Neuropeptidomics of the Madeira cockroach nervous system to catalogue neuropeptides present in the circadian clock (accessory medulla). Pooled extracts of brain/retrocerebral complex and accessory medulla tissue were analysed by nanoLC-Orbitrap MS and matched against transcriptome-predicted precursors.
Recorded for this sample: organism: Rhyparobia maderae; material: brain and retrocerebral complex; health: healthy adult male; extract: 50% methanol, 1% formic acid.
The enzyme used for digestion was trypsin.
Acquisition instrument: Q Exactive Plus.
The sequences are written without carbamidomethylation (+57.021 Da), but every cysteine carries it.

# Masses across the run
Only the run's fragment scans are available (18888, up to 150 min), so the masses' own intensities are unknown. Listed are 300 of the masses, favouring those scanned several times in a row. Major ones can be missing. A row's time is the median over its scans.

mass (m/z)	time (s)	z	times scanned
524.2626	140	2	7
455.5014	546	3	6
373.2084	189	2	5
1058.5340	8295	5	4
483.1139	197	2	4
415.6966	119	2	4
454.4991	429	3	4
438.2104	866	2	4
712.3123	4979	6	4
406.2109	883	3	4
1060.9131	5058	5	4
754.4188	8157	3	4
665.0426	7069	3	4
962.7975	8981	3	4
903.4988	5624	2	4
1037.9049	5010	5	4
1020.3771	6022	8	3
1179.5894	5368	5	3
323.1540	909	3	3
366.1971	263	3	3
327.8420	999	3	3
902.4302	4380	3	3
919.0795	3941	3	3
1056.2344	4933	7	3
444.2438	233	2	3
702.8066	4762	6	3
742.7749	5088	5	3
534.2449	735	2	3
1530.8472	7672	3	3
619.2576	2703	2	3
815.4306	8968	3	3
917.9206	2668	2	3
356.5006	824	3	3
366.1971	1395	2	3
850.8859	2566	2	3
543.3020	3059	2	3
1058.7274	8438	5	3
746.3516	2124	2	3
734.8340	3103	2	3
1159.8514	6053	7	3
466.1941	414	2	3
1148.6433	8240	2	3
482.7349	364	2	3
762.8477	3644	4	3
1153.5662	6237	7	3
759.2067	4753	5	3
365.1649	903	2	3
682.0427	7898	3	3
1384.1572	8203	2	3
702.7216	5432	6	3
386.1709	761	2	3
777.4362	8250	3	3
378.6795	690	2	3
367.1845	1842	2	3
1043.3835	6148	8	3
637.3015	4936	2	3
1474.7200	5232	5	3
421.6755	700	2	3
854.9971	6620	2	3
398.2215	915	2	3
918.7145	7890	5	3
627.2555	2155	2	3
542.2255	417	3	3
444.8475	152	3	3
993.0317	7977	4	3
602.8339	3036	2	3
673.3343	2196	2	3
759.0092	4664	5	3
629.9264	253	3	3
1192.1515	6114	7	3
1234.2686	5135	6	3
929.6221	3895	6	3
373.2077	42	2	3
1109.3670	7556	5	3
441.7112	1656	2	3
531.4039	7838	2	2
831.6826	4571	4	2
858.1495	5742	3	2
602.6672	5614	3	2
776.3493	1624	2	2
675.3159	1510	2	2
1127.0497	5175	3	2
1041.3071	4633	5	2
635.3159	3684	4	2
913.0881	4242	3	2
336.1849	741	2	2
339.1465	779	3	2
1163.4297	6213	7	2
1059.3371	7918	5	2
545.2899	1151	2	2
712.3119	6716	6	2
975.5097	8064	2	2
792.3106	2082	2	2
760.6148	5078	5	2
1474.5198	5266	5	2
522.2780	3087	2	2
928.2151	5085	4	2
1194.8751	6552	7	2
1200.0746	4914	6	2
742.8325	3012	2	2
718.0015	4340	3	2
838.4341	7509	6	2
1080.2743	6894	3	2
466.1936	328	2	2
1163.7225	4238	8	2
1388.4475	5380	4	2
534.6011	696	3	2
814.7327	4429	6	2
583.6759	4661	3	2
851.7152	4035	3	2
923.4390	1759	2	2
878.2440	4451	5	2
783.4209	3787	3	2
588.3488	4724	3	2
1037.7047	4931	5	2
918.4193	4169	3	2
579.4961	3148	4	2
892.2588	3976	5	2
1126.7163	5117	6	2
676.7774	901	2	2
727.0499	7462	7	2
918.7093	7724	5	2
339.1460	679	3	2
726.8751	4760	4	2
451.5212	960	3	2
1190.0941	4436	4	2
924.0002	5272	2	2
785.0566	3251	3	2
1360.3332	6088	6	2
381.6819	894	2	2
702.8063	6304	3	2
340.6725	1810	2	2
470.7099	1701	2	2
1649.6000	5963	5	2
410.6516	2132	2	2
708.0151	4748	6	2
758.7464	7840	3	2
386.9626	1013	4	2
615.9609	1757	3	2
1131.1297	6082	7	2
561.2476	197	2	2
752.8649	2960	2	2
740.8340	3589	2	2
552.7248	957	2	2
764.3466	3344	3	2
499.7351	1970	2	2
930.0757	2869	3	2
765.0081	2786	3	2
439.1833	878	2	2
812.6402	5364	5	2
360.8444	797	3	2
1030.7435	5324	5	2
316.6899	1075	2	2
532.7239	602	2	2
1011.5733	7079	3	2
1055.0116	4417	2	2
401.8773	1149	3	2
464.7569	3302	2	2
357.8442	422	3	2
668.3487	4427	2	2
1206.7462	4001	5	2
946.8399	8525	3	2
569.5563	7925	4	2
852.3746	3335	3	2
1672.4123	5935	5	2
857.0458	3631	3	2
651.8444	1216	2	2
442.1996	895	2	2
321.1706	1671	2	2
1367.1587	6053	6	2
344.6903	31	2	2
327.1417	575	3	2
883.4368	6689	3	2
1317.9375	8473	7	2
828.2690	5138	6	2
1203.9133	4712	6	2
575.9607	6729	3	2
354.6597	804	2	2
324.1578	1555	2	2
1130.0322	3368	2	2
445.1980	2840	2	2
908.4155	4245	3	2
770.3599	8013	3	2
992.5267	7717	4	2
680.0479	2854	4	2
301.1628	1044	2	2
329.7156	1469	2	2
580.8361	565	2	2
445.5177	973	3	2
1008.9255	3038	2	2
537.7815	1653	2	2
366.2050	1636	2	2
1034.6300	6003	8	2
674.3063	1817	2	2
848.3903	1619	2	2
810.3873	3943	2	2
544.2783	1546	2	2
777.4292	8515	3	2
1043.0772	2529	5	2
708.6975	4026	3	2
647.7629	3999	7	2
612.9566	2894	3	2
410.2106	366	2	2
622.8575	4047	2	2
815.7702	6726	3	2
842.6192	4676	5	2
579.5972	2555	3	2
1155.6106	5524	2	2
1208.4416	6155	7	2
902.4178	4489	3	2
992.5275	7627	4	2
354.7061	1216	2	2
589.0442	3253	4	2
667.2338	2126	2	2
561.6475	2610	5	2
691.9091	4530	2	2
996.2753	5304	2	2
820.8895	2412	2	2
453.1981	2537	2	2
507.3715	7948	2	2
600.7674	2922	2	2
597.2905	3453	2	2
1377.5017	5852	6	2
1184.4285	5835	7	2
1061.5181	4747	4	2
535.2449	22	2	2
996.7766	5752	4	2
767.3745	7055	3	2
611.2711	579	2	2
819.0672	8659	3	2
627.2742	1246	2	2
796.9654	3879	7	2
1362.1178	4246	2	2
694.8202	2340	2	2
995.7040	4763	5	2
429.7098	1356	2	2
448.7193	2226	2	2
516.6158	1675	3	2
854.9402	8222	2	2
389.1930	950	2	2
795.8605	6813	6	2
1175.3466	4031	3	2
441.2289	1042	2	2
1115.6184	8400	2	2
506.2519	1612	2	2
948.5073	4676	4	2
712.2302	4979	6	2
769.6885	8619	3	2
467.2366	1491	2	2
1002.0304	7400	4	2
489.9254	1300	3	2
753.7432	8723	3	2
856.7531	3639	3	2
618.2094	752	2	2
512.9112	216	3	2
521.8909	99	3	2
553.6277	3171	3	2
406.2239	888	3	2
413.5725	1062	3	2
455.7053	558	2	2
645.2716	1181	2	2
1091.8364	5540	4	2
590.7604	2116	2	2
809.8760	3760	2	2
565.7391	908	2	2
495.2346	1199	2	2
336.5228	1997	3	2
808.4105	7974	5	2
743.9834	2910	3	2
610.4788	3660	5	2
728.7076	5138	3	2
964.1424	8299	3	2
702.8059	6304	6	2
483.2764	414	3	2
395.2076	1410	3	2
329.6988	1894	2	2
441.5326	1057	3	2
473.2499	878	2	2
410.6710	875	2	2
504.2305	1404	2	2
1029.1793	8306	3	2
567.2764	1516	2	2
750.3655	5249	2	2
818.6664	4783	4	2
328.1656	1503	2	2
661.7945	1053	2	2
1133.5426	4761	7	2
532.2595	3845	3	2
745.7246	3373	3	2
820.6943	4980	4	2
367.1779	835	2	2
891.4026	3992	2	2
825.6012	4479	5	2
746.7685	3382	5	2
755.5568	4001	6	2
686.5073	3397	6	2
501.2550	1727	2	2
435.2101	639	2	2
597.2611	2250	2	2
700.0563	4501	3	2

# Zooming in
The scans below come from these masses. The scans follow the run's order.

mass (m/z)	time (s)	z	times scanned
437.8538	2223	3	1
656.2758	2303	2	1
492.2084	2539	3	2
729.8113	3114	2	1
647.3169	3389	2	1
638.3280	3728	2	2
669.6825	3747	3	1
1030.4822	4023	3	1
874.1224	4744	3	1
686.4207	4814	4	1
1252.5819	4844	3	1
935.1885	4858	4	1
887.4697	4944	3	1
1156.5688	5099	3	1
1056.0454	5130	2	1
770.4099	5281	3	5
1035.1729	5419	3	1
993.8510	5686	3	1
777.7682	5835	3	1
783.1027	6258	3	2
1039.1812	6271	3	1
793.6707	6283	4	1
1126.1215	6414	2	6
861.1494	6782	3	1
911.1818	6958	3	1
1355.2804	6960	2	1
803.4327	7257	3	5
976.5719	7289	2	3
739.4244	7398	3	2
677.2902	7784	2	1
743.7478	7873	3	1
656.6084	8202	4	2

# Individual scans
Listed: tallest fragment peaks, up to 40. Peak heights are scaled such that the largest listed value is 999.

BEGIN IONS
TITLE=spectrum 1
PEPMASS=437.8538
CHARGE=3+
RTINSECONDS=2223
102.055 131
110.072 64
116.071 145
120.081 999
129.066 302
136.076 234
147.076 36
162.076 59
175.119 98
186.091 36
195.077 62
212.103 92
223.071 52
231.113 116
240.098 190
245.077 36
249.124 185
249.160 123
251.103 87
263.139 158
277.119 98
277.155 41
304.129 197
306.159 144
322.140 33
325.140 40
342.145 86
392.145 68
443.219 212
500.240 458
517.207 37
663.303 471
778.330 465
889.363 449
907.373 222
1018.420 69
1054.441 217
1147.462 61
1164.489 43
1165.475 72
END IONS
Call: EQFEDYGHMR
Reliability: 0.99
Peak assignments: 120.081 is immonium F | 663.303 is y5+ | 778.330 is y6+ | 500.240 is y4+ | 889.363 is y7-H2O+ | 136.076 is immonium Y | 907.373 is y7+ | 1054.441 is y8+ | 443.219 is y3+ | 240.098 is b2-H2O+ | 249.124 is int(FE-CO) | 306.159 is y2+ | 102.055 is a1+ | 277.119 is int(FE) | 175.119 is y1+ | 1165.475 is y9-NH3+ | 392.145 is int(FED) | 110.072 is immonium H | 1164.489 is y9-H2O+ | 245.077 is int(ED)

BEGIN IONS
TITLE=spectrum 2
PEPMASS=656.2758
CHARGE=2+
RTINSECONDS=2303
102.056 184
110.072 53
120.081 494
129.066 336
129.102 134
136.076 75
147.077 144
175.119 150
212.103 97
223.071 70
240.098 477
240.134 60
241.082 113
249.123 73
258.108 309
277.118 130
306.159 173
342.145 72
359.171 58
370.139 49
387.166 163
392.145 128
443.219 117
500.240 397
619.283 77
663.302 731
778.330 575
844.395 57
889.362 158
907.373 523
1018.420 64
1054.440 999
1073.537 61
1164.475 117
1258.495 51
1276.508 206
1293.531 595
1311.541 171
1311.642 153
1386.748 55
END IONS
The same neutral mass as scan 1, at another charge. The peaks in common include scan 1's y1+, y2+, y3+, y4+, y5+, y6+, y7+ and y8+.
Call: EQFEDYGHMR
Reliability: 0.99
Peak assignments: 1054.440 is y8+ | 663.302 is y5+ | 778.330 is y6+ | 907.373 is y7+ | 120.081 is immonium F | 240.098 is b2-H2O+ | 500.240 is y4+ | 258.108 is b2+ | 102.056 is a1+ | 306.159 is y2+ | 1311.541 is precursor+ | 387.166 is b3-H2O+ | 889.362 is y7-H2O+ | 175.119 is y1+ | 277.118 is int(FE) | 392.145 is int(FED) | 443.219 is y3+ | 241.082 is b2-NH3+ | 136.076 is immonium Y | 249.123 is int(FE-CO) | 110.072 is immonium H

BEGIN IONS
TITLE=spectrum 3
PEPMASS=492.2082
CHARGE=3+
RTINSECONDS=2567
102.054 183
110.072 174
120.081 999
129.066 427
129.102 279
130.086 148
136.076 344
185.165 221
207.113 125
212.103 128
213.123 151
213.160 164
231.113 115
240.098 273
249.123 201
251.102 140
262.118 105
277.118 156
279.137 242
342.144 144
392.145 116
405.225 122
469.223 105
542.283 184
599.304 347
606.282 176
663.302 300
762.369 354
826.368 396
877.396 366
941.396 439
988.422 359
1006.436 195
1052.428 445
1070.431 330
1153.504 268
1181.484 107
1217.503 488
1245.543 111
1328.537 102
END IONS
Relative to scan 1, this peptide measures about 163.06 Da heavier. Moved by the same mass: scan 1's y2+ to 469.223 (y3+ here), y3+ to 606.282 (y4+ here), y4+ to 663.302 (y5+ here), y5+ to 826.368 (y6+ here), y6+ to 941.396 (y7+ here).
Call: EQFEDYGHM[+15.9949]RF
Reliability: 0.99
Peak assignments: 120.081 is immonium F | 1217.503 is y9+ | 1052.428 is y8-H2O+ | 941.396 is y7+ | 826.368 is y6+ | 877.396 is y7-CH4SO+ | 762.369 is y6-CH4SO+ | 599.304 is y5-CH4SO+ | 136.076 is immonium Y | 1070.431 is y8+ | 663.302 is y5+ | 240.098 is b2-H2O+ | 1153.504 is y9-CH4SO+ | 249.123 is int(FE-CO) | 1006.436 is y8-CH4SO+ | 542.283 is y4-CH4SO+ | 102.054 is a1+ | 606.282 is y4+ | 110.072 is immonium H | 277.118 is int(FE) | 405.225 is y3-CH4SO+ | 392.145 is int(FED) | 469.223 is y3+ | 1328.537 is y10-NH3+

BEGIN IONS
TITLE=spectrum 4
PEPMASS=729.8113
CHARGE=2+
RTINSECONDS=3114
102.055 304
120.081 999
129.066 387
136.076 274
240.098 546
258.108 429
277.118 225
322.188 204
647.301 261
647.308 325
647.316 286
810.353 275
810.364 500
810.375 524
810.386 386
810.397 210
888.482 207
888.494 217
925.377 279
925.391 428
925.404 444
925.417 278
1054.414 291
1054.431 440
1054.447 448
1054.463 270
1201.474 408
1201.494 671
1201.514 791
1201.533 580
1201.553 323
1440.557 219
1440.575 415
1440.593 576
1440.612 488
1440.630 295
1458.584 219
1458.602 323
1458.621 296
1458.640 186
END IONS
Relative to scan 3, the neutral mass is about 15.99 Da lighter. Shifted by that mass: that scan's y5+ to 647.308, y6+ to 810.375, y7+ to 925.404, y8+ to 1054.447, y9+ to 1201.514.
Call: EQFEDYGHMRF
Reliability: 0.99
Peak assignments: 120.081 is immonium F | 1201.514 is y9+ | 240.098 is b2-H2O+ | 810.375 is y6+ | 1054.447 is y8+ | 925.404 is y7+ | 258.108 is b2+ | 647.308 is y5+ | 102.055 is a1+ | 1458.621 is precursor+ | 136.076 is immonium Y | 322.188 is y2+

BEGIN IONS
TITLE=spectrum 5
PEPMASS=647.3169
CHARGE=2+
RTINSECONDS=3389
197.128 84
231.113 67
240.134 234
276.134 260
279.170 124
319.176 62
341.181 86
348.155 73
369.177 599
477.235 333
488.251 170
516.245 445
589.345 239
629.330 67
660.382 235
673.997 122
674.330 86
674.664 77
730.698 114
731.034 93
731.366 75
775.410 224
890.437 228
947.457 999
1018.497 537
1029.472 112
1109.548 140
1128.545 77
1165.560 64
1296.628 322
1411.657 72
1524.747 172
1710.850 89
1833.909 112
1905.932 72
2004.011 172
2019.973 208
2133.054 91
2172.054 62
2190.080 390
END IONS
Call: AGFAGDDAPRAVF
Reliability: 0.99
Peak assignments: 947.457 is y9+ | 1018.497 is y10+ | 276.134 is b3+ | 589.345 is y5+ | 660.382 is y6+ | 890.437 is y8+ | 775.410 is y7+ | 1029.472 is b11+ | 1128.545 is b12+ | 1165.560 is y11+

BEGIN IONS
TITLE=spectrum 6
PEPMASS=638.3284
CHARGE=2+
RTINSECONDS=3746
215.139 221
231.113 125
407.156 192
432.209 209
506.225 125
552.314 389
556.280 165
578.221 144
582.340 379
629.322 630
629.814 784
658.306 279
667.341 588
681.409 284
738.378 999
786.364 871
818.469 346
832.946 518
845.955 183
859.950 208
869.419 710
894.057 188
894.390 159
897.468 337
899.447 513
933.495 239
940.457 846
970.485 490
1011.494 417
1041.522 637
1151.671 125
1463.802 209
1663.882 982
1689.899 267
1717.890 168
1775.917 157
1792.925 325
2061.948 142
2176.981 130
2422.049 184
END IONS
Call: QDVDHVFLRF
Reliability: 0.90
Peak assignments: 629.814 is precursor-NH3++ | 629.322 is precursor-H2O++ | 582.340 is y4+ | 818.469 is y6+ | 681.409 is y5+ | 933.495 is y7+ | 578.221 is b5-NH3+

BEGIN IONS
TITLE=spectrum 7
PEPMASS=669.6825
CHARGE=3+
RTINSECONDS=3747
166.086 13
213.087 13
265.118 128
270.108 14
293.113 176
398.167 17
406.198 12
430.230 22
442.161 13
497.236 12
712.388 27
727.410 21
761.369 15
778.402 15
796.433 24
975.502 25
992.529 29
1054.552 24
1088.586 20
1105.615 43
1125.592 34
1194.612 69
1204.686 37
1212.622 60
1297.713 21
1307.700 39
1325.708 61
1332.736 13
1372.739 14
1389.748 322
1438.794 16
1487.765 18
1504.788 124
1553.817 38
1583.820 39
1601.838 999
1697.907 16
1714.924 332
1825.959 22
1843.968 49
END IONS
Call: YELPDGQVITIGNERFR
Reliability: 0.99
Peak assignments: 1601.838 is y14+ | 1714.924 is y15+ | 1389.748 is y12+ | 293.113 is b2+ | 265.118 is a2+ | 1504.788 is y13+ | 1212.622 is b11-NH3+ | 1843.968 is y16+ | 1105.615 is y9+ | 1583.820 is y14-H2O+ | 1204.686 is y10+ | 992.529 is y8+ | 975.502 is y8-NH3+ | 1825.959 is y16-H2O+ | 1088.586 is y9-NH3+ | 1487.765 is y13-NH3+ | 398.167 is int(PDGQ) | 1697.907 is y15-NH3+ | 778.402 is y6+ | 761.369 is y6-NH3+ | 1372.739 is y12-NH3+ | 270.108 is int(PDG) | 1332.736 is y11+ | 213.087 is int(PD) | 406.198 is b3+ | 497.236 is int(PDGQV)

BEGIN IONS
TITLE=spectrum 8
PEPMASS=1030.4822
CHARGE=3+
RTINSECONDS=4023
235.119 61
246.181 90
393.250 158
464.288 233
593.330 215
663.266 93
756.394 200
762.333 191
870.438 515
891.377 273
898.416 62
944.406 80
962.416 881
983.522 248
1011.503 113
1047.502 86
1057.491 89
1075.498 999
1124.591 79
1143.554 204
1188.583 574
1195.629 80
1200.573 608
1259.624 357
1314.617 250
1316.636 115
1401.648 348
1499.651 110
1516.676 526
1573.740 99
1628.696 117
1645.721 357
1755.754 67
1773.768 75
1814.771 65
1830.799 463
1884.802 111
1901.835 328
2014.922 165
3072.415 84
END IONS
Call: M[+15.9949]KEEEVEALLAGQEDSNGCINYEAFVK
Reliability: 0.99
Peak assignments: 1075.498 is b9+ | 962.416 is b8+ | 1200.573 is y10+ | 1188.583 is b10+ | 1516.676 is y13+ | 870.438 is y7+ | 1830.799 is y16+ | 1259.624 is b11+ | 1645.721 is y14+ | 1401.648 is y12+ | 1901.835 is y17+ | 891.377 is b7+ | 1314.617 is y11+ | 983.522 is y8+ | 464.288 is y4+ | 593.330 is y5+ | 1143.554 is y9+ | 756.394 is y6+ | 762.333 is b6+ | 2014.922 is y18+ | 393.250 is y3+ | 1628.696 is y14-NH3+ | 1316.636 is b12+ | 1011.503 is b9-CH4SO+ | 1884.802 is y17-NH3+ | 1499.651 is y13-NH3+ | 1573.740 is b14+ | 663.266 is b5+ | 246.181 is y2+ | 1057.491 is b9-H2O+ | 1047.502 is a9+ | 1195.629 is b11-CH4SO+ | 944.406 is b8-H2O+ | 1124.591 is b10-CH4SO+ | 1773.768 is y15+ | 1755.754 is y15-H2O+ | 898.416 is b8-CH4SO+

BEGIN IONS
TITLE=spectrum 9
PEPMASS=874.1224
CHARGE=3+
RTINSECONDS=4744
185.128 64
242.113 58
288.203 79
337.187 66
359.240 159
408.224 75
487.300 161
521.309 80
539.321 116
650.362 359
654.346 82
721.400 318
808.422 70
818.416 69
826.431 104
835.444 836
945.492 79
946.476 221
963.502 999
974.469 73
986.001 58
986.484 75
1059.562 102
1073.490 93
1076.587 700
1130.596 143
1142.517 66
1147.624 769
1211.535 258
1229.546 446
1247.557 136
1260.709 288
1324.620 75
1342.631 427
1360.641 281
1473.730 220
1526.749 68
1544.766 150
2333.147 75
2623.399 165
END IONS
Call: GPSIALDTACSSSLLALQNAYQAIR
Reliability: 0.99
Peak assignments: 963.502 is y8+ | 835.444 is y7+ | 1147.624 is y10+ | 1076.587 is y9+ | 1229.546 is b13-H2O+ | 1342.631 is b14-H2O+ | 650.362 is y5+ | 721.400 is y6+ | 1260.709 is y11+ | 1360.641 is b14+ | 946.476 is y8-NH3+ | 1473.730 is b15+ | 487.300 is y4+ | 359.240 is y3+ | 1544.766 is b16+ | 1130.596 is y10-NH3+ | 1247.557 is b13+ | 539.321 is b6+ | 826.431 is b9+ | 1059.562 is y9-NH3+ | 1073.490 is b11+ | 654.346 is b7+ | 521.309 is b6-H2O+ | 288.203 is y2+ | 2333.147 is b23+ | 408.224 is b5-H2O+ | 808.422 is b9-H2O+ | 818.416 is y7-NH3+ | 1526.749 is b16-H2O+ | 337.187 is b4-H2O+ | 1142.517 is b12-H2O+ | 185.128 is int(IA) | 242.113 is b3+

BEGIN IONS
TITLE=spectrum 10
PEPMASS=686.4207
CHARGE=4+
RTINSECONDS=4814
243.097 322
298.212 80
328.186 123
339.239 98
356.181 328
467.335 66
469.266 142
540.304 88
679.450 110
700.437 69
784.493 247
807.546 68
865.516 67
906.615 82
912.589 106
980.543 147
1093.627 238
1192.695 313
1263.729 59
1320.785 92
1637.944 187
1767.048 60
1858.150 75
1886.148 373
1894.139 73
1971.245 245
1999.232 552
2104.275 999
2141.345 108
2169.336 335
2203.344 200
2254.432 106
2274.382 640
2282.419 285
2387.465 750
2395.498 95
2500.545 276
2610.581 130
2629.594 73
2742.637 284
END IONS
Call: [+42.0106]-AELIAVPLKKPSDVDVIKPLTNVIK
Reliability: 0.90
Peak assignments: 2104.275 is y19+ | 2387.465 is y22+ | 2274.382 is y21+ | 356.181 is b3+ | 243.097 is b2+ | 1192.695 is b22++ | 2742.637 is precursor+ | 2500.545 is y23+ | 784.493 is y7+ | 2203.344 is y20+ | 1637.944 is y15+ | 469.266 is b4+ | 328.186 is a3+ | 912.589 is y8+ | 339.239 is int(PLK) | 540.304 is b5+ | 298.212 is int(LIA) | 2629.594 is y24+ | 1894.139 is y17+ | 467.335 is int(PLKK)

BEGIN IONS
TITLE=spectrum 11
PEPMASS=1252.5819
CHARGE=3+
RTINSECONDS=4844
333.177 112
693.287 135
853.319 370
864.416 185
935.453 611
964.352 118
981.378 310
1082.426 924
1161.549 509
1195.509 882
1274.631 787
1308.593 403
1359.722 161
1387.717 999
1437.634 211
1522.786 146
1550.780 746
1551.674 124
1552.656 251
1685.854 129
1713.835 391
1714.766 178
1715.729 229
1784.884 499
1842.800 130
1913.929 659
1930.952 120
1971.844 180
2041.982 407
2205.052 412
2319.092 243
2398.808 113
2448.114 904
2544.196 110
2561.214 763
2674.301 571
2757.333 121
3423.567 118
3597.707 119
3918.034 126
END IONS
Call: RHPYFYAPELLYYAEQYNEILTQCCAEADK
Reliability: 0.99
Peak assignments: 1387.717 is b11+ | 1082.426 is y9+ | 2448.114 is b19+ | 1195.509 is y10+ | 1274.631 is b10+ | 2561.214 is b20+ | 1550.780 is b12+ | 1913.929 is b15+ | 935.453 is b7+ | 2674.301 is b21+ | 1161.549 is b9+ | 1784.884 is b14+ | 2205.052 is b17+ | 2041.982 is b16+ | 1308.593 is y11+ | 1713.835 is b13+ | 853.319 is y7+ | 981.378 is y8+ | 2319.092 is b18+ | 1437.634 is y12+ | 864.416 is b6+ | 1971.844 is y16+ | 1359.722 is a11+ | 1522.786 is a12+ | 693.287 is y6+ | 1842.800 is y15+ | 1685.854 is a13+ | 1551.674 is y13+ | 2757.333 is b22-H2O+ | 3423.567 is b27+ | 964.352 is y8-NH3+ | 333.177 is y3+ | 2544.196 is b20-NH3+

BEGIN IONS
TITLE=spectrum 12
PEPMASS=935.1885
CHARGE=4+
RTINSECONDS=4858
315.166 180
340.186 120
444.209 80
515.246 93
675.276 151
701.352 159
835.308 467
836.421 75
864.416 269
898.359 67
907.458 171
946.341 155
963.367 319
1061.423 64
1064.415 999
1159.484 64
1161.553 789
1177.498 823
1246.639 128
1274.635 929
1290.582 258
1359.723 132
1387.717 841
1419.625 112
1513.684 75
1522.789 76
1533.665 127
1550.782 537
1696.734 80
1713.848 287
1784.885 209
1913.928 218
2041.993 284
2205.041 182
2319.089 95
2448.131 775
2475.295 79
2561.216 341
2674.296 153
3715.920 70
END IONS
Compared with scan 11, the neutral mass is about 18.00 Da lighter. The peaks in common include that scan's b14+, b15+, b16+, b17+, b18+, b19+, b20+ and b21+. Moved by the same mass: that scan's y6+ to 675.276, y7+ to 835.308, y8+ to 963.367, y9+ to 1064.415, y10+ to 1177.498.
Call: RHPYFYAPELLYYAEQYNEILTQCCAEAD[-18.0106]K
Reliability: 0.85
Not ruled out: another sequence or form (confidence 0.15)
Peak assignments: 1064.415 is y9+ | 1274.635 is b10+ | 1387.717 is b11+ | 1177.498 is y10+ | 1161.553 is b9+ | 2448.131 is b19+ | 1550.782 is b12+ | 835.308 is y7+ | 2561.216 is b20+ | 963.367 is y8+ | 1713.848 is b13+ | 2041.993 is b16+ | 864.416 is b6+ | 1290.582 is y11+ | 1913.928 is b15+ | 1784.885 is b14+ | 2205.041 is b17+ | 315.166 is y3+ | 701.352 is b5+ | 946.341 is y8-NH3+ | 2674.296 is b21+ | 675.276 is y6+ | 1359.723 is a11+ | 1246.639 is a10+ | 1533.665 is y13+ | 340.186 is int(PEL) | 1419.625 is y12+ | 2319.089 is b18+ | 515.246 is y5+ | 444.209 is y4+ | 1696.734 is y14+ | 1522.789 is a12+ | 836.421 is a6+ | 1159.484 is y10-H2O+

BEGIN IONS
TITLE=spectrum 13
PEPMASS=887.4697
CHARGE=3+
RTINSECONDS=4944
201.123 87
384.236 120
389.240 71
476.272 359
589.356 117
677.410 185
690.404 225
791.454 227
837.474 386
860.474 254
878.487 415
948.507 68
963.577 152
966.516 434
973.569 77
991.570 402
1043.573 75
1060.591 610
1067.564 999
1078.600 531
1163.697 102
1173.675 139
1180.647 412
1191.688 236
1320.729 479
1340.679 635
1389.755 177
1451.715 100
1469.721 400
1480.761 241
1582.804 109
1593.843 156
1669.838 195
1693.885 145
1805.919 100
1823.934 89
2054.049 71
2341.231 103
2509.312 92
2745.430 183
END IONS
Call: LRNPPVNSLSLECLTEFTISLEK
Reliability: 0.99
Peak assignments: 1067.564 is y9+ | 1340.679 is y11+ | 1060.591 is b10-H2O+ | 1078.600 is b10+ | 1320.729 is b12+ | 966.516 is y8+ | 878.487 is b8+ | 1180.647 is y10+ | 991.570 is b9+ | 1469.721 is y12+ | 837.474 is y7+ | 476.272 is y4+ | 860.474 is b8-H2O+ | 1480.761 is b13+ | 1191.688 is b11+ | 791.454 is b7+ | 690.404 is y6+ | 1669.838 is y14+ | 677.410 is b6+ | 1593.843 is b14+ | 963.577 is a9+ | 1173.675 is b11-H2O+ | 384.236 is b3+ | 589.356 is y5+ | 1582.804 is y13+ | 1163.697 is a11+ | 1451.715 is y12-H2O+ | 1805.919 is b16-H2O+ | 1823.934 is b16+ | 201.123 is int(SL) | 389.240 is y3+ | 2054.049 is b18-H2O+ | 948.507 is y8-H2O+

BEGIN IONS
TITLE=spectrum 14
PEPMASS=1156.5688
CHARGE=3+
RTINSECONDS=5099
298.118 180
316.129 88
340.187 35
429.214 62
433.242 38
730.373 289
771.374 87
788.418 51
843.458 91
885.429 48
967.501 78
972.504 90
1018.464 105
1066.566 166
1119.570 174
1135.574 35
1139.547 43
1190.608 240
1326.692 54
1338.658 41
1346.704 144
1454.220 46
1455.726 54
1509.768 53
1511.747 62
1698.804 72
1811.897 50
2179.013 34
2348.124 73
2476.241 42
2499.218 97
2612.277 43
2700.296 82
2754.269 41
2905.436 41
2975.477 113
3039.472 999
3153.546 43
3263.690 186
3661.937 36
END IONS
Call: SAIRDNNPVVM[+15.9949]LENELM[+15.9949]YGVAFELPAEAQSK
Reliability: 0.99
Peak assignments: 730.373 is y7+ | 1190.608 is y11+ | 1119.570 is y10+ | 1066.566 is b10+ | 1346.704 is y13+ | 843.458 is y8+ | 972.504 is y9+ | 771.374 is b7+ | 967.501 is b9+ | 1698.804 is b15+ | 1326.692 is b12+ | 1455.726 is b13+ | 1509.768 is y14+ | 1811.897 is b16+ | 1139.547 is b20++ | 433.242 is y4+ | 340.187 is int(ELP) | 2179.013 is b19+

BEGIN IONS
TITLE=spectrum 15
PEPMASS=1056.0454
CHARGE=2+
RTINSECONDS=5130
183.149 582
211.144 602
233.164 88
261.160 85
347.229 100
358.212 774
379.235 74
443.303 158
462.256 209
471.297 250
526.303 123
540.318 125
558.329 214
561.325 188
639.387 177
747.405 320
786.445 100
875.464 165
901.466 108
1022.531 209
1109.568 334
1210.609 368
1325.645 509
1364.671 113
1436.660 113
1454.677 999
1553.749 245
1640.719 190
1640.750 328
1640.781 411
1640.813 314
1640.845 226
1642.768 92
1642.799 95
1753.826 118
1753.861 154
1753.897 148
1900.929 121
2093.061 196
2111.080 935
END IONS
Call: PIFLSVEDTSFQWVDSLK
Reliability: 0.99
Peak assignments: 1454.677 is y12+ | 2111.080 is precursor+ | 358.212 is b3+ | 211.144 is b2+ | 183.149 is a2+ | 1325.645 is y11+ | 1640.781 is y14+ | 1210.609 is y10+ | 1109.568 is y9+ | 747.405 is y6+ | 471.297 is b4+ | 1553.749 is y13+ | 558.329 is b5+ | 1022.531 is y8+ | 462.256 is y4+ | 561.325 is y5+ | 639.387 is b6-H2O+ | 875.464 is y7+ | 443.303 is a4+ | 1753.861 is y15+ | 540.318 is b5-H2O+ | 1900.929 is y16+ | 1364.671 is b12+ | 1436.660 is y12-H2O+ | 901.466 is b8+ | 786.445 is b7+ | 347.229 is y3+ | 233.164 is int(IF-CO) | 261.160 is int(IF)

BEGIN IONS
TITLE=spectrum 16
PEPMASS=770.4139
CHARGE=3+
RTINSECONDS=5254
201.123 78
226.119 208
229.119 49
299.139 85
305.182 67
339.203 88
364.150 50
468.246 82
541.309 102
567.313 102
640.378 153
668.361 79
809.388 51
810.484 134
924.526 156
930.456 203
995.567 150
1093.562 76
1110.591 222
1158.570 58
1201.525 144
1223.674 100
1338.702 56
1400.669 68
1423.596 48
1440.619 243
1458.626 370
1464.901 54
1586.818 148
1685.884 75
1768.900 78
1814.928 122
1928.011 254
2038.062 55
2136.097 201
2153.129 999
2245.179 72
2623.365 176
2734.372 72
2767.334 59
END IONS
Call: GVPQIEVTFDIDANGIVHVSAK
Reliability: 0.99
Peak assignments: 2153.129 is y20+ | 1928.011 is y18+ | 1110.591 is y11+ | 226.119 is int(PQ) | 2136.097 is y20-NH3+ | 924.526 is y9+ | 640.378 is y6+ | 995.567 is y10+ | 1586.818 is y15+ | 810.484 is y8+ | 1814.928 is y17+ | 541.309 is y5+ | 567.313 is int(PQIEV) | 1223.674 is y12+ | 339.203 is int(PQI) | 468.246 is int(PQIE) | 668.361 is int(PQIEVT) | 201.123 is y2-NH3+ | 1768.900 is b17+ | 1093.562 is y11-NH3+ | 1685.884 is y16+ | 305.182 is y3+ | 1338.702 is y13+ | 2038.062 is y19-H2O+ | 364.150 is int(TFD) | 229.119 is int(EV)

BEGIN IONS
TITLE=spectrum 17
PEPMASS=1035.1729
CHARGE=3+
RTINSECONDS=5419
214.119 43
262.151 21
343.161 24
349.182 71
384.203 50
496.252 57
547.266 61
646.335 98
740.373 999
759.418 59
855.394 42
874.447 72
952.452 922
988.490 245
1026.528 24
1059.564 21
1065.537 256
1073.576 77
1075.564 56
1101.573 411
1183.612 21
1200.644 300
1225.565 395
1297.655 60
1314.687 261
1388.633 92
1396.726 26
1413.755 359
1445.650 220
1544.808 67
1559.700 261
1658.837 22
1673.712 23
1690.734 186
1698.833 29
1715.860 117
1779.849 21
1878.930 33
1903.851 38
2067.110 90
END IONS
Call: VFHYVLDNLVNVMNGYCLPDPFFSSR
Reliability: 0.99
Peak assignments: 740.373 is y6+ | 952.452 is y8+ | 1101.573 is b9+ | 1225.565 is y10+ | 1413.755 is b12+ | 1200.644 is b10+ | 1314.687 is b11+ | 1559.700 is y13+ | 1065.537 is y9+ | 988.490 is b8+ | 1445.650 is y12+ | 1690.734 is y14+ | 1715.860 is b15+ | 646.335 is b5+ | 1388.633 is y11+ | 1073.576 is a9+ | 874.447 is b7+ | 349.182 is y3+ | 547.266 is b4+ | 1297.655 is b11-NH3+ | 759.418 is b6+ | 496.252 is y4+ | 384.203 is b3+ | 214.119 is int(VN) | 855.394 is y7+ | 1903.851 is y16+ | 1878.930 is b16+ | 1698.833 is b15-NH3+ | 1396.726 is b12-NH3+ | 343.161 is int(LDN) | 1673.712 is y14-NH3+ | 1658.837 is b14+ | 262.151 is y2+ | 1183.612 is b10-NH3+

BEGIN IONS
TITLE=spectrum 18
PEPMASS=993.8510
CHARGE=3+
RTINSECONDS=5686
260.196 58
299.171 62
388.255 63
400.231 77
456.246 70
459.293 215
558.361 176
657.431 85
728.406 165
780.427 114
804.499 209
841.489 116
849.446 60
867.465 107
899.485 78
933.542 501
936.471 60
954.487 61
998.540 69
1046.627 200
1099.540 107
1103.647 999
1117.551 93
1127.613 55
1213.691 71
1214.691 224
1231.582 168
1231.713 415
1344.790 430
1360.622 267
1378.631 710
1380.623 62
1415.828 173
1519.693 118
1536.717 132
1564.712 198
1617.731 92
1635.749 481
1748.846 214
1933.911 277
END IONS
Call: EVLTSHLSSYNM[+15.9949]WALQGIEFVVAQLK
Reliability: 0.99
Peak assignments: 1103.647 is y10+ | 1378.631 is b12+ | 933.542 is y8+ | 1635.749 is b14+ | 1344.790 is y12+ | 1231.713 is y11+ | 1933.911 is b17+ | 1360.622 is b12-H2O+ | 459.293 is y4+ | 1748.846 is b15+ | 804.499 is y7+ | 1046.627 is y9+ | 1564.712 is b13+ | 558.361 is y5+ | 1415.828 is y13+ | 1536.717 is a13+ | 780.427 is b7+ | 1099.540 is b10-H2O+ | 867.465 is b8+ | 1117.551 is b10+ | 1617.731 is b14-H2O+ | 657.431 is y6+ | 1213.691 is y11-H2O+ | 388.255 is y3+ | 299.171 is int(LQG) | 954.487 is b9+ | 849.446 is b8-H2O+ | 936.471 is b9-H2O+ | 260.196 is y2+

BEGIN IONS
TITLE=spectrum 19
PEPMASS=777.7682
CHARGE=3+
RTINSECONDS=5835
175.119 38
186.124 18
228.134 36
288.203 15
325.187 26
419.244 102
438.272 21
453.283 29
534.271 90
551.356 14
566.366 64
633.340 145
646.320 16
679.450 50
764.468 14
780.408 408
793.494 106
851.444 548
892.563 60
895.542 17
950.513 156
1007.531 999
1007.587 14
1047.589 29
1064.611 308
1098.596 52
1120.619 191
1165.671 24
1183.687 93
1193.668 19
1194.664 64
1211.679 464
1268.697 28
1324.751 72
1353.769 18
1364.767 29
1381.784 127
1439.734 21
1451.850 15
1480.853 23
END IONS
Call: KPNLILNVDGFIGVAFVDMLR
Reliability: 0.99
Peak assignments: 1007.531 is y9+ | 851.444 is y7+ | 1211.679 is b11+ | 780.408 is y6+ | 1064.611 is b10+ | 1120.619 is y10+ | 950.513 is y8+ | 633.340 is y5+ | 1381.784 is b13+ | 793.494 is b7+ | 419.244 is y3+ | 1183.687 is a11+ | 534.271 is y4+ | 1324.751 is b12+ | 566.366 is b5+ | 892.563 is b8+ | 679.450 is b6+ | 175.119 is y1+ | 228.134 is int(NL) | 453.283 is b4+ | 1364.767 is b13-NH3+ | 1047.589 is b10-NH3+ | 325.187 is int(PNL) | 1480.853 is b14+ | 1439.734 is y13+ | 438.272 is b8-NH3++ | 1193.668 is b11-H2O+ | 288.203 is y2+ | 1007.587 is b9+ | 551.356 is int(PNLIL)

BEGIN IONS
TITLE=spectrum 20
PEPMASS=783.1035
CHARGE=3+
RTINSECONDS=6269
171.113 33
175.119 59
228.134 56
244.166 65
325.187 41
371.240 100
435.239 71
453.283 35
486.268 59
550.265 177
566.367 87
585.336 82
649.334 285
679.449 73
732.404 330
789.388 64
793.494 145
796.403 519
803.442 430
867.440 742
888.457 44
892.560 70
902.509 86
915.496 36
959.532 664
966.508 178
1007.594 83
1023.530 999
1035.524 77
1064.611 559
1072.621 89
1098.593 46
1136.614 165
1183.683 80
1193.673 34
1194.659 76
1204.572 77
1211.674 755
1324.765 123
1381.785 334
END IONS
Against scan 19, this peptide measures about 16.01 Da heavier. Recurring here: that scan's b7+, b8+, b9+, b10+, b11+, b12+, b13+ and y1+. Shifted by that mass: that scan's y3+ to 435.239, y4+ to 550.265, y5+ to 649.334, y6+ to 796.403, y7+ to 867.440.
Call: KPNLILNVDGFIGVAFVDM[+15.9949]LR
Reliability: 0.99
Peak assignments: 1023.530 is y9+ | 1211.674 is b11+ | 867.440 is y7+ | 959.532 is y9-CH4SO+ | 1064.611 is b10+ | 796.403 is y6+ | 803.442 is y7-CH4SO+ | 1381.785 is b13+ | 732.404 is y6-CH4SO+ | 649.334 is y5+ | 966.508 is y8+ | 550.265 is y4+ | 1136.614 is y10+ | 793.494 is b7+ | 1324.765 is b12+ | 371.240 is y3-CH4SO+ | 1072.621 is y10-CH4SO+ | 566.367 is b5+ | 902.509 is y8-CH4SO+ | 1007.594 is b9+ | 585.336 is y5-CH4SO+ | 1183.683 is a11+ | 1194.659 is b11-NH3+ | 679.449 is b6+ | 435.239 is y3+ | 892.560 is b8+ | 486.268 is y4-CH4SO+ | 175.119 is y1+ | 228.134 is int(NL) | 325.187 is int(PNL) | 453.283 is b4+ | 1193.673 is b11-H2O+ | 171.113 is int(IG)

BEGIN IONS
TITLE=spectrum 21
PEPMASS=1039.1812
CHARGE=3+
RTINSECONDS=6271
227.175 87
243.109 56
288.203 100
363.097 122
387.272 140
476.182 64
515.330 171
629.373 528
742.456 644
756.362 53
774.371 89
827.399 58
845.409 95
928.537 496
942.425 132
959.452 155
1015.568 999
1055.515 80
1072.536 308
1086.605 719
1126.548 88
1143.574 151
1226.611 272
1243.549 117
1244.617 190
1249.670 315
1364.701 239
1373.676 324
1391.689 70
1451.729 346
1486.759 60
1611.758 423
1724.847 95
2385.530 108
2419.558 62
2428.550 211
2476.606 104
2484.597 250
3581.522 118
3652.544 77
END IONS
Call: LGTMEELANLATFLCSDYASWINGAVIR
Reliability: 0.99
Peak assignments: 1015.568 is y9+ | 1086.605 is y10+ | 742.456 is y7+ | 629.373 is y6+ | 928.537 is y8+ | 1611.758 is y14+ | 1451.729 is y13+ | 1373.676 is b13-H2O+ | 1249.670 is y11+ | 1072.536 is b10+ | 1226.611 is b12-H2O+ | 1364.701 is y12+ | 1244.617 is b12+ | 515.330 is y5+ | 959.452 is b9+ | 1143.574 is b11+ | 387.272 is y3+ | 942.425 is b9-NH3+ | 363.097 is int(CSD) | 288.203 is y2+ | 845.409 is b8+ | 1724.847 is y15+ | 774.371 is b7+ | 1126.548 is b11-NH3+ | 1055.515 is b10-NH3+ | 1391.689 is b13+ | 476.182 is int(LCSD) | 1486.759 is b14-H2O+ | 827.399 is b8-H2O+ | 243.109 is int(NGA) | 756.362 is b7-H2O+

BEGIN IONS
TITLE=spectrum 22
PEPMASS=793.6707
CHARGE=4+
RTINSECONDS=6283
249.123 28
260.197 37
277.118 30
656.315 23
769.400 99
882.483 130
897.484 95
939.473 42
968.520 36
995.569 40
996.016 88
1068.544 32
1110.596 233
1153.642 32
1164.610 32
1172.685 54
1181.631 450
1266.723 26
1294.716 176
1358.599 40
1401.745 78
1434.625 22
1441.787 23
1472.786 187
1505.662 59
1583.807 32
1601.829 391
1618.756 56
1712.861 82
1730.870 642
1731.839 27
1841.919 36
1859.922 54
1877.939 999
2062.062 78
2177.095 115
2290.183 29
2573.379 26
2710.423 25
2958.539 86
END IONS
Call: NVTFHGILLDALFEEANDSWREVAALLK
Reliability: 0.99
Peak assignments: 1877.939 is y16+ | 1730.870 is y15+ | 1181.631 is b11+ | 1601.829 is y14+ | 1110.596 is b10+ | 1472.786 is y13+ | 1294.716 is b12+ | 882.483 is b8+ | 2177.095 is y19+ | 769.400 is b7+ | 996.016 is y17++ | 2958.539 is y26+ | 1712.861 is y15-H2O+ | 2062.062 is y18+ | 1401.745 is y12+ | 1859.922 is y16-H2O+ | 1172.685 is y10+ | 939.473 is y16++ | 995.569 is b9+ | 260.197 is y2+ | 1583.807 is y14-H2O+ | 1153.642 is a11+ | 1164.610 is b11-NH3+ | 277.118 is int(FE) | 2290.183 is y20+ | 249.123 is int(TF) | 2573.379 is y23+ | 1266.723 is a12+ | 2710.423 is y24+ | 1441.787 is b13+ | 656.315 is b6+

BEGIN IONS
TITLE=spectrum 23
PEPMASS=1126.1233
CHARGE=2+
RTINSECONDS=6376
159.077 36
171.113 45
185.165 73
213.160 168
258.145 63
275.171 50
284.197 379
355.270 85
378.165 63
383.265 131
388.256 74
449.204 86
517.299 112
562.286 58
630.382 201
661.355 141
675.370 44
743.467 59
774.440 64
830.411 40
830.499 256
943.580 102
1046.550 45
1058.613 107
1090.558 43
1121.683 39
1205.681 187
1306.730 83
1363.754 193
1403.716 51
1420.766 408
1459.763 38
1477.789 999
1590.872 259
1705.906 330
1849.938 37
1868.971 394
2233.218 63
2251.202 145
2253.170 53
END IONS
Call: VIAVYDLGGGTFDISILEIQK
Reliability: 0.99
Peak assignments: 1477.789 is y14+ | 1420.766 is y13+ | 1868.971 is y17+ | 284.197 is b3+ | 1705.906 is y16+ | 1590.872 is y15+ | 830.499 is y7+ | 630.382 is y5+ | 1363.754 is y12+ | 1205.681 is y10+ | 213.160 is b2+ | 661.355 is b6+ | 383.265 is b4+ | 517.299 is y4+ | 1058.613 is y9+ | 943.580 is y8+ | 449.204 is int(AVYD) | 355.270 is a4+ | 1306.730 is y11+ | 388.256 is y3+ | 185.165 is a2+ | 774.440 is b7+ | 258.145 is y2-NH3+ | 378.165 is int(VYD) | 743.467 is y6+ | 1403.716 is b14-H2O+ | 275.171 is y2+ | 1046.550 is b11+ | 171.113 is int(AV) | 159.077 is int(GT)

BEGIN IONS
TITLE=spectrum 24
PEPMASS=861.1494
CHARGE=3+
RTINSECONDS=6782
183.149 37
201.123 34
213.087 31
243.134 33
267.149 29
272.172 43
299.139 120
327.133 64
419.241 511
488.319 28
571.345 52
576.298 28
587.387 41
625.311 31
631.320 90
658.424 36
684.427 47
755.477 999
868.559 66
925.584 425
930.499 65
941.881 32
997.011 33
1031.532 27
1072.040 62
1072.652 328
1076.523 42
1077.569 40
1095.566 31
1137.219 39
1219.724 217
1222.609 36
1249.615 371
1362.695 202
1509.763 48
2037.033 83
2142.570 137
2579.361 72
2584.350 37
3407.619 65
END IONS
Call: KSELILDMFGDIFFGIPAVLLSR
Reliability: 0.99
Peak assignments: 755.477 is y7+ | 925.584 is y9+ | 1249.615 is b11+ | 1072.652 is y10+ | 1219.724 is y11+ | 1362.695 is b12+ | 868.559 is y8+ | 930.499 is b8+ | 571.345 is b5+ | 1509.763 is b13+ | 684.427 is b6+ | 587.387 is y5+ | 1077.569 is b9+ | 658.424 is y6+ | 201.123 is int(LS) | 243.134 is int(EL) | 625.311 is b11++ | 488.319 is y4+

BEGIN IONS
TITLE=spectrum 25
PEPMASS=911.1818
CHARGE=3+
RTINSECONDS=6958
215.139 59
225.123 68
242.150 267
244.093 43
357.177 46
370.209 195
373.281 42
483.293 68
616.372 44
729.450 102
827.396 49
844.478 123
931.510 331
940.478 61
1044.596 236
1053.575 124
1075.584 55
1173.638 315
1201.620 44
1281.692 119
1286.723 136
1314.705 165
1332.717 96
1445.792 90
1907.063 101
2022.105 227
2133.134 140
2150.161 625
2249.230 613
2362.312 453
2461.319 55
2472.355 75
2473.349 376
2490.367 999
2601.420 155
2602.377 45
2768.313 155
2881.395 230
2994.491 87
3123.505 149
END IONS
Call: IQQLVQDIASLTLLEISDLNELLK with a sodium ion in place of a proton (+21.982 Da) (unlocalised)
Reliability: 0.90
Peak assignments: 2490.367 is y22+ | 2150.161 is y19+ | 2249.230 is y20+ | 2362.312 is y21+ | 2473.349 is y22-NH3+ | 931.510 is y8+ | 1173.638 is y10+ | 242.150 is b2+ | 1044.596 is y9+ | 2022.105 is y18+ | 370.209 is b3+ | 1314.705 is b12-H2O+ | 2601.420 is y23-NH3+ | 2133.134 is y19-NH3+ | 1286.723 is y11+ | 844.478 is y7+ | 729.450 is y6+ | 1332.717 is b12+ | 1445.792 is b13+ | 483.293 is b4+ | 225.123 is b2-NH3+ | 215.139 is int(LT) | 1075.584 is y19++ | 357.177 is int(LNE) | 616.372 is y5+ | 244.093 is int(NE) | 373.281 is y3+

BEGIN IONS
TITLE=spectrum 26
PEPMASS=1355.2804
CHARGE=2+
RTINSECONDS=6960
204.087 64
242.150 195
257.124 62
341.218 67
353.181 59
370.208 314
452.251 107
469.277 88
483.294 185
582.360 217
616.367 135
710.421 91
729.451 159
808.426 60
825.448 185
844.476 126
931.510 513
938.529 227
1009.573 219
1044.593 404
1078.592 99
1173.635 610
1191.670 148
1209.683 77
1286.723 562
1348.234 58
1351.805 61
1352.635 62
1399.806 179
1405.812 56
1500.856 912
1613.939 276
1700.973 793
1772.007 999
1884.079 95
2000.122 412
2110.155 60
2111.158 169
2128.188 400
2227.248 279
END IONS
Compared with scan 25, the neutral mass is about 21.98 Da lighter. Shared peaks include that scan's b4+, y5+, y6+, y7+, y8+, y9+, y10+ and y11+. Moved by the same mass: that scan's y18+ to 2000.122, y19+ to 2128.188, y20+ to 2227.248.
Call: IQQLVQDIASLTLLEISDLNELLK
Reliability: 0.99
Peak assignments: 1772.007 is y16+ | 1500.856 is y13+ | 1700.973 is y15+ | 1173.635 is y10+ | 1286.723 is y11+ | 931.510 is y8+ | 2000.122 is y18+ | 1044.593 is y9+ | 2128.188 is y19+ | 370.208 is b3+ | 2227.248 is y20+ | 1613.939 is y14+ | 938.529 is b8+ | 1009.573 is b9+ | 582.360 is b5+ | 242.150 is b2+ | 483.294 is b4+ | 825.448 is b7+ | 1399.806 is y12+ | 2111.158 is y19-NH3+ | 729.451 is y6+ | 1191.670 is b11-H2O+ | 616.367 is y5+ | 844.476 is y7+ | 1078.592 is b10-H2O+ | 710.421 is b6+ | 469.277 is int(QQLV) | 1209.683 is b11+ | 341.218 is int(QLV) | 257.124 is int(QQ) | 808.426 is b7-NH3+ | 2110.155 is y19-H2O+ | 353.181 is b3-NH3+ | 1405.812 is b13-H2O+

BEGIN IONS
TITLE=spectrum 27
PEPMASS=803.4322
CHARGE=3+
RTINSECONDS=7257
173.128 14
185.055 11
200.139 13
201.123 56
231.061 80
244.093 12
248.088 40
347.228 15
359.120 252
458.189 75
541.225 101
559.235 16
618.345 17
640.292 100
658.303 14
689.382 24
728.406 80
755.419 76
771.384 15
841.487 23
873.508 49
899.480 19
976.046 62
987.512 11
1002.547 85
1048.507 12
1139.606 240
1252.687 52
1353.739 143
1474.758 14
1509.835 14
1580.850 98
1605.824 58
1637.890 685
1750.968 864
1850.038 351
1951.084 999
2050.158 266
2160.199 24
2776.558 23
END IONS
Call: DDQVTVIGAGVTLHEALAAAESLK
Reliability: 0.99
Peak assignments: 1951.084 is y20+ | 1750.968 is y18+ | 1637.890 is y17+ | 1850.038 is y19+ | 2050.158 is y21+ | 359.120 is b3+ | 1139.606 is y11+ | 1353.739 is y13+ | 541.225 is b5-H2O+ | 640.292 is b6-H2O+ | 1580.850 is y16+ | 1002.547 is y10+ | 231.061 is b2+ | 755.419 is y15++ | 458.189 is b4+ | 976.046 is y20++ | 201.123 is int(VT) | 1252.687 is y12+ | 873.508 is y9+ | 689.382 is y7+ | 2160.199 is y22-H2O+ | 618.345 is y6+ | 559.235 is b5+ | 347.228 is y3+ | 771.384 is b7+ | 658.303 is b6+ | 173.128 is int(VT-CO) | 1509.835 is y15+ | 244.093 is int(DQ)

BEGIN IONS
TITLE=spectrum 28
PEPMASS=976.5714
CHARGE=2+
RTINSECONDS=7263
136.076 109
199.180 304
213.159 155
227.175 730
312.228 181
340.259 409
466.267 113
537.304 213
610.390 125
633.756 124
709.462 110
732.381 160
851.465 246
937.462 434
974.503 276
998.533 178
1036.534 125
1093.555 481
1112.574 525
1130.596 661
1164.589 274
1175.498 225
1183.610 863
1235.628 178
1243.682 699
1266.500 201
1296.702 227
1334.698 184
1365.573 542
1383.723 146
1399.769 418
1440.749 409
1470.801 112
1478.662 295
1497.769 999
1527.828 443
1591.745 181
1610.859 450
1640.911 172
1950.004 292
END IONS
Call: LVVIGAGVIGVELGSVWQR
Reliability: 0.99
Peak assignments: 1243.682 is y11+ | 1130.596 is y10+ | 1112.574 is y10-H2O+ | 1527.828 is y15+ | 1399.769 is y13+ | 974.503 is y8+ | 312.228 is b3+ | 1640.911 is y16+ | 732.381 is y6+ | 213.159 is b2+ | 610.390 is b7+ | 1470.801 is y14+ | 709.462 is b8+
Looks chimeric with: ILIIGGSIANFTNVAATFK, 2+, precursor 975.56. Ions: 227.175 is b2+ | 340.259 is b3+ | 466.267 is y4+ | 537.304 is y5+ | 851.465 is y8+ | 998.533 is y9+ | 1183.610 is y11+ | 1296.702 is y12+ | 1383.723 is y13+ | 1440.749 is y14+ | 1497.769 is y15+ | 1610.859 is y16+

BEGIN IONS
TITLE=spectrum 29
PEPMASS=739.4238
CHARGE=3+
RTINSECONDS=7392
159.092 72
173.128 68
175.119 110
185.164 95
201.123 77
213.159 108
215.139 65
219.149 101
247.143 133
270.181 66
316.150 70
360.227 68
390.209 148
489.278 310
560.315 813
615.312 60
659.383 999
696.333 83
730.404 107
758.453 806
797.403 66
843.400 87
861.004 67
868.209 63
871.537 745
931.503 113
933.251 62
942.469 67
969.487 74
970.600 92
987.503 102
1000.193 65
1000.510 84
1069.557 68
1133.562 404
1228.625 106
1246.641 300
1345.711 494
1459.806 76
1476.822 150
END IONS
Call: VFITNGWLSDLVIVVAVTNR
Reliability: 0.99
Peak assignments: 659.383 is y6+ | 560.315 is y5+ | 758.453 is y7+ | 871.537 is y8+ | 1345.711 is b12+ | 1133.562 is b10+ | 489.278 is y4+ | 1246.641 is b11+ | 390.209 is y3+ | 247.143 is b2+ | 931.503 is b8+ | 175.119 is y1+ | 213.159 is int(LV) | 1228.625 is b11-H2O+ | 219.149 is a2+ | 185.164 is int(LV-CO) | 970.600 is y9+ | 201.123 is int(LS) | 159.092 is immonium W | 316.150 is int(LSD) | 360.227 is b3+ | 173.128 is int(LS-CO) | 270.181 is int(VVA) | 215.139 is int(IT) | 615.312 is b6-NH3+

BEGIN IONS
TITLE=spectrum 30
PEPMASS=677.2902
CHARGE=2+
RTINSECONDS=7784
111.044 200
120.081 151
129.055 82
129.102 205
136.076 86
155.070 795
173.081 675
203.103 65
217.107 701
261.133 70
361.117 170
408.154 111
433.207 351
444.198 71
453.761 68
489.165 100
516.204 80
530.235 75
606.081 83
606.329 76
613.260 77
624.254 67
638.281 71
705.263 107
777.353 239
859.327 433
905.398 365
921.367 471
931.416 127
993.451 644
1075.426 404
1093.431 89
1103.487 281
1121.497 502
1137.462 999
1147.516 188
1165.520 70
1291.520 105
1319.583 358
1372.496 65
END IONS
Call: unassigned

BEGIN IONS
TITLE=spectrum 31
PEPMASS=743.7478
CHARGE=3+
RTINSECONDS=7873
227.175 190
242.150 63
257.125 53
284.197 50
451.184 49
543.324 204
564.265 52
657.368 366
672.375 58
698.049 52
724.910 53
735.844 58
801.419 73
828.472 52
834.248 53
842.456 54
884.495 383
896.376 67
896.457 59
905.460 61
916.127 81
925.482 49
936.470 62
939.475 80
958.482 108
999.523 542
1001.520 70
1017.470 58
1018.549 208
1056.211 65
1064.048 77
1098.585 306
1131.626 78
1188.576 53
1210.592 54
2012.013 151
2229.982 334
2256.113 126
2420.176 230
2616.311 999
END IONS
Call: LLLEVSYEAIVDGGINPASLR
Reliability: 0.90
Peak assignments: 999.523 is y10+ | 884.495 is y9+ | 657.368 is y6+ | 1098.585 is y11+ | 1018.549 is b9+ | 543.324 is y5+ | 227.175 is b2+ | 1131.626 is b10+ | 936.470 is y18-H2O++ | 284.197 is int(AIV) | 451.184 is int(SYEA)

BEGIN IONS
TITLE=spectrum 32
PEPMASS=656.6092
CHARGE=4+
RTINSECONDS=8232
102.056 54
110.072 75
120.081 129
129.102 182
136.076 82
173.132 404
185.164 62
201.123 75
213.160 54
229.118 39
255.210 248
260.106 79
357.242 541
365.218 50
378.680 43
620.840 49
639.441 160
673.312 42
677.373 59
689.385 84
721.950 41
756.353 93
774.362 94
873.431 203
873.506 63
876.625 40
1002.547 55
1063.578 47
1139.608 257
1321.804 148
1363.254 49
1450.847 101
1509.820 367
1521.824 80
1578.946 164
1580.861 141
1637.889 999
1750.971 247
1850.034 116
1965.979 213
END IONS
Compared with scan 27, this peptide measures about 215.13 Da heavier. Shared peaks include scan 27's y9+, y10+, y11+, y15+, y16+, y17+, y18+ and y19+. Moved by the same mass: scan 27's b4+ to 673.312 (b6+ here), b5+ to 774.362 (b7+ here), b6+ to 873.431 (b8+ here).
Call: SKDDQVTVIGAGVTLHEALAAAESLK
Reliability: 0.90
Peak assignments: 1637.889 is y17+ | 1509.820 is y15+ | 1139.608 is y11+ | 1750.971 is y18+ | 873.431 is b8+ | 129.102 is y1-H2O+ | 1580.861 is y16+ | 1850.034 is y19+ | 774.362 is b7+ | 756.353 is b7-H2O+ | 689.385 is y7+ | 201.123 is int(VT) | 110.072 is immonium H | 873.506 is y9+ | 185.164 is int(VI-CO) | 677.373 is y13++ | 1002.547 is y10+ | 213.160 is int(VI) | 102.056 is immonium E | 378.680 is b7-H2O++ | 673.312 is b6+

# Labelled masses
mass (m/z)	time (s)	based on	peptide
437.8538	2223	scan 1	EQFEDYGHMR
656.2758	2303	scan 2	EQFEDYGHMR
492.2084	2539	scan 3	EQFEDYGHM[+15.9949]RF
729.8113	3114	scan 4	EQFEDYGHMRF
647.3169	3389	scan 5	AGFAGDDAPRAVF
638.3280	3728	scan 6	QDVDHVFLRF
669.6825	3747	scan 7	YELPDGQVITIGNERFR
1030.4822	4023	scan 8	M[+15.9949]KEEEVEALLAGQEDSNGCINYEAFVK
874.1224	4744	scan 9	GPSIALDTACSSSLLALQNAYQAIR
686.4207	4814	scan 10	[+42.0106]-AELIAVPLKKPSDVDVIKPLTNVIK
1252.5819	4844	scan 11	RHPYFYAPELLYYAEQYNEILTQCCAEADK
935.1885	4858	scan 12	RHPYFYAPELLYYAEQYNEILTQCCAEAD[-18.0106]K
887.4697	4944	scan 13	LRNPPVNSLSLECLTEFTISLEK
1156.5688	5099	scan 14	SAIRDNNPVVM[+15.9949]LENELM[+15.9949]YGVAFELPAEAQSK
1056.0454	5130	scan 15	PIFLSVEDTSFQWVDSLK
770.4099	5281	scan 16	GVPQIEVTFDIDANGIVHVSAK
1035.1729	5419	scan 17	VFHYVLDNLVNVMNGYCLPDPFFSSR
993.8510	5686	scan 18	EVLTSHLSSYNM[+15.9949]WALQGIEFVVAQLK
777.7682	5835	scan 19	KPNLILNVDGFIGVAFVDMLR
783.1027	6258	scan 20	KPNLILNVDGFIGVAFVDM[+15.9949]LR
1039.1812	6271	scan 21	LGTMEELANLATFLCSDYASWINGAVIR
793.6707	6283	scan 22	NVTFHGILLDALFEEANDSWREVAALLK
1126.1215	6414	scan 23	VIAVYDLGGGTFDISILEIQK
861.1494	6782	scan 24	KSELILDMFGDIFFGIPAVLLSR
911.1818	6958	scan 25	IQQLVQDIASLTLLEISDLNELLK + a sodium ion in place of a proton (+21.982 Da) (site open)
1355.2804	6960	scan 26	IQQLVQDIASLTLLEISDLNELLK
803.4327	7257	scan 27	DDQVTVIGAGVTLHEALAAAESLK
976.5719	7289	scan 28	LVVIGAGVIGVELGSVWQR
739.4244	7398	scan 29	VFITNGWLSDLVIVVAVTNR
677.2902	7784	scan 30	no label
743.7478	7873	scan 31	LLLEVSYEAIVDGGINPASLR
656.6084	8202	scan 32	SKDDQVTVIGAGVTLHEALAAAESLK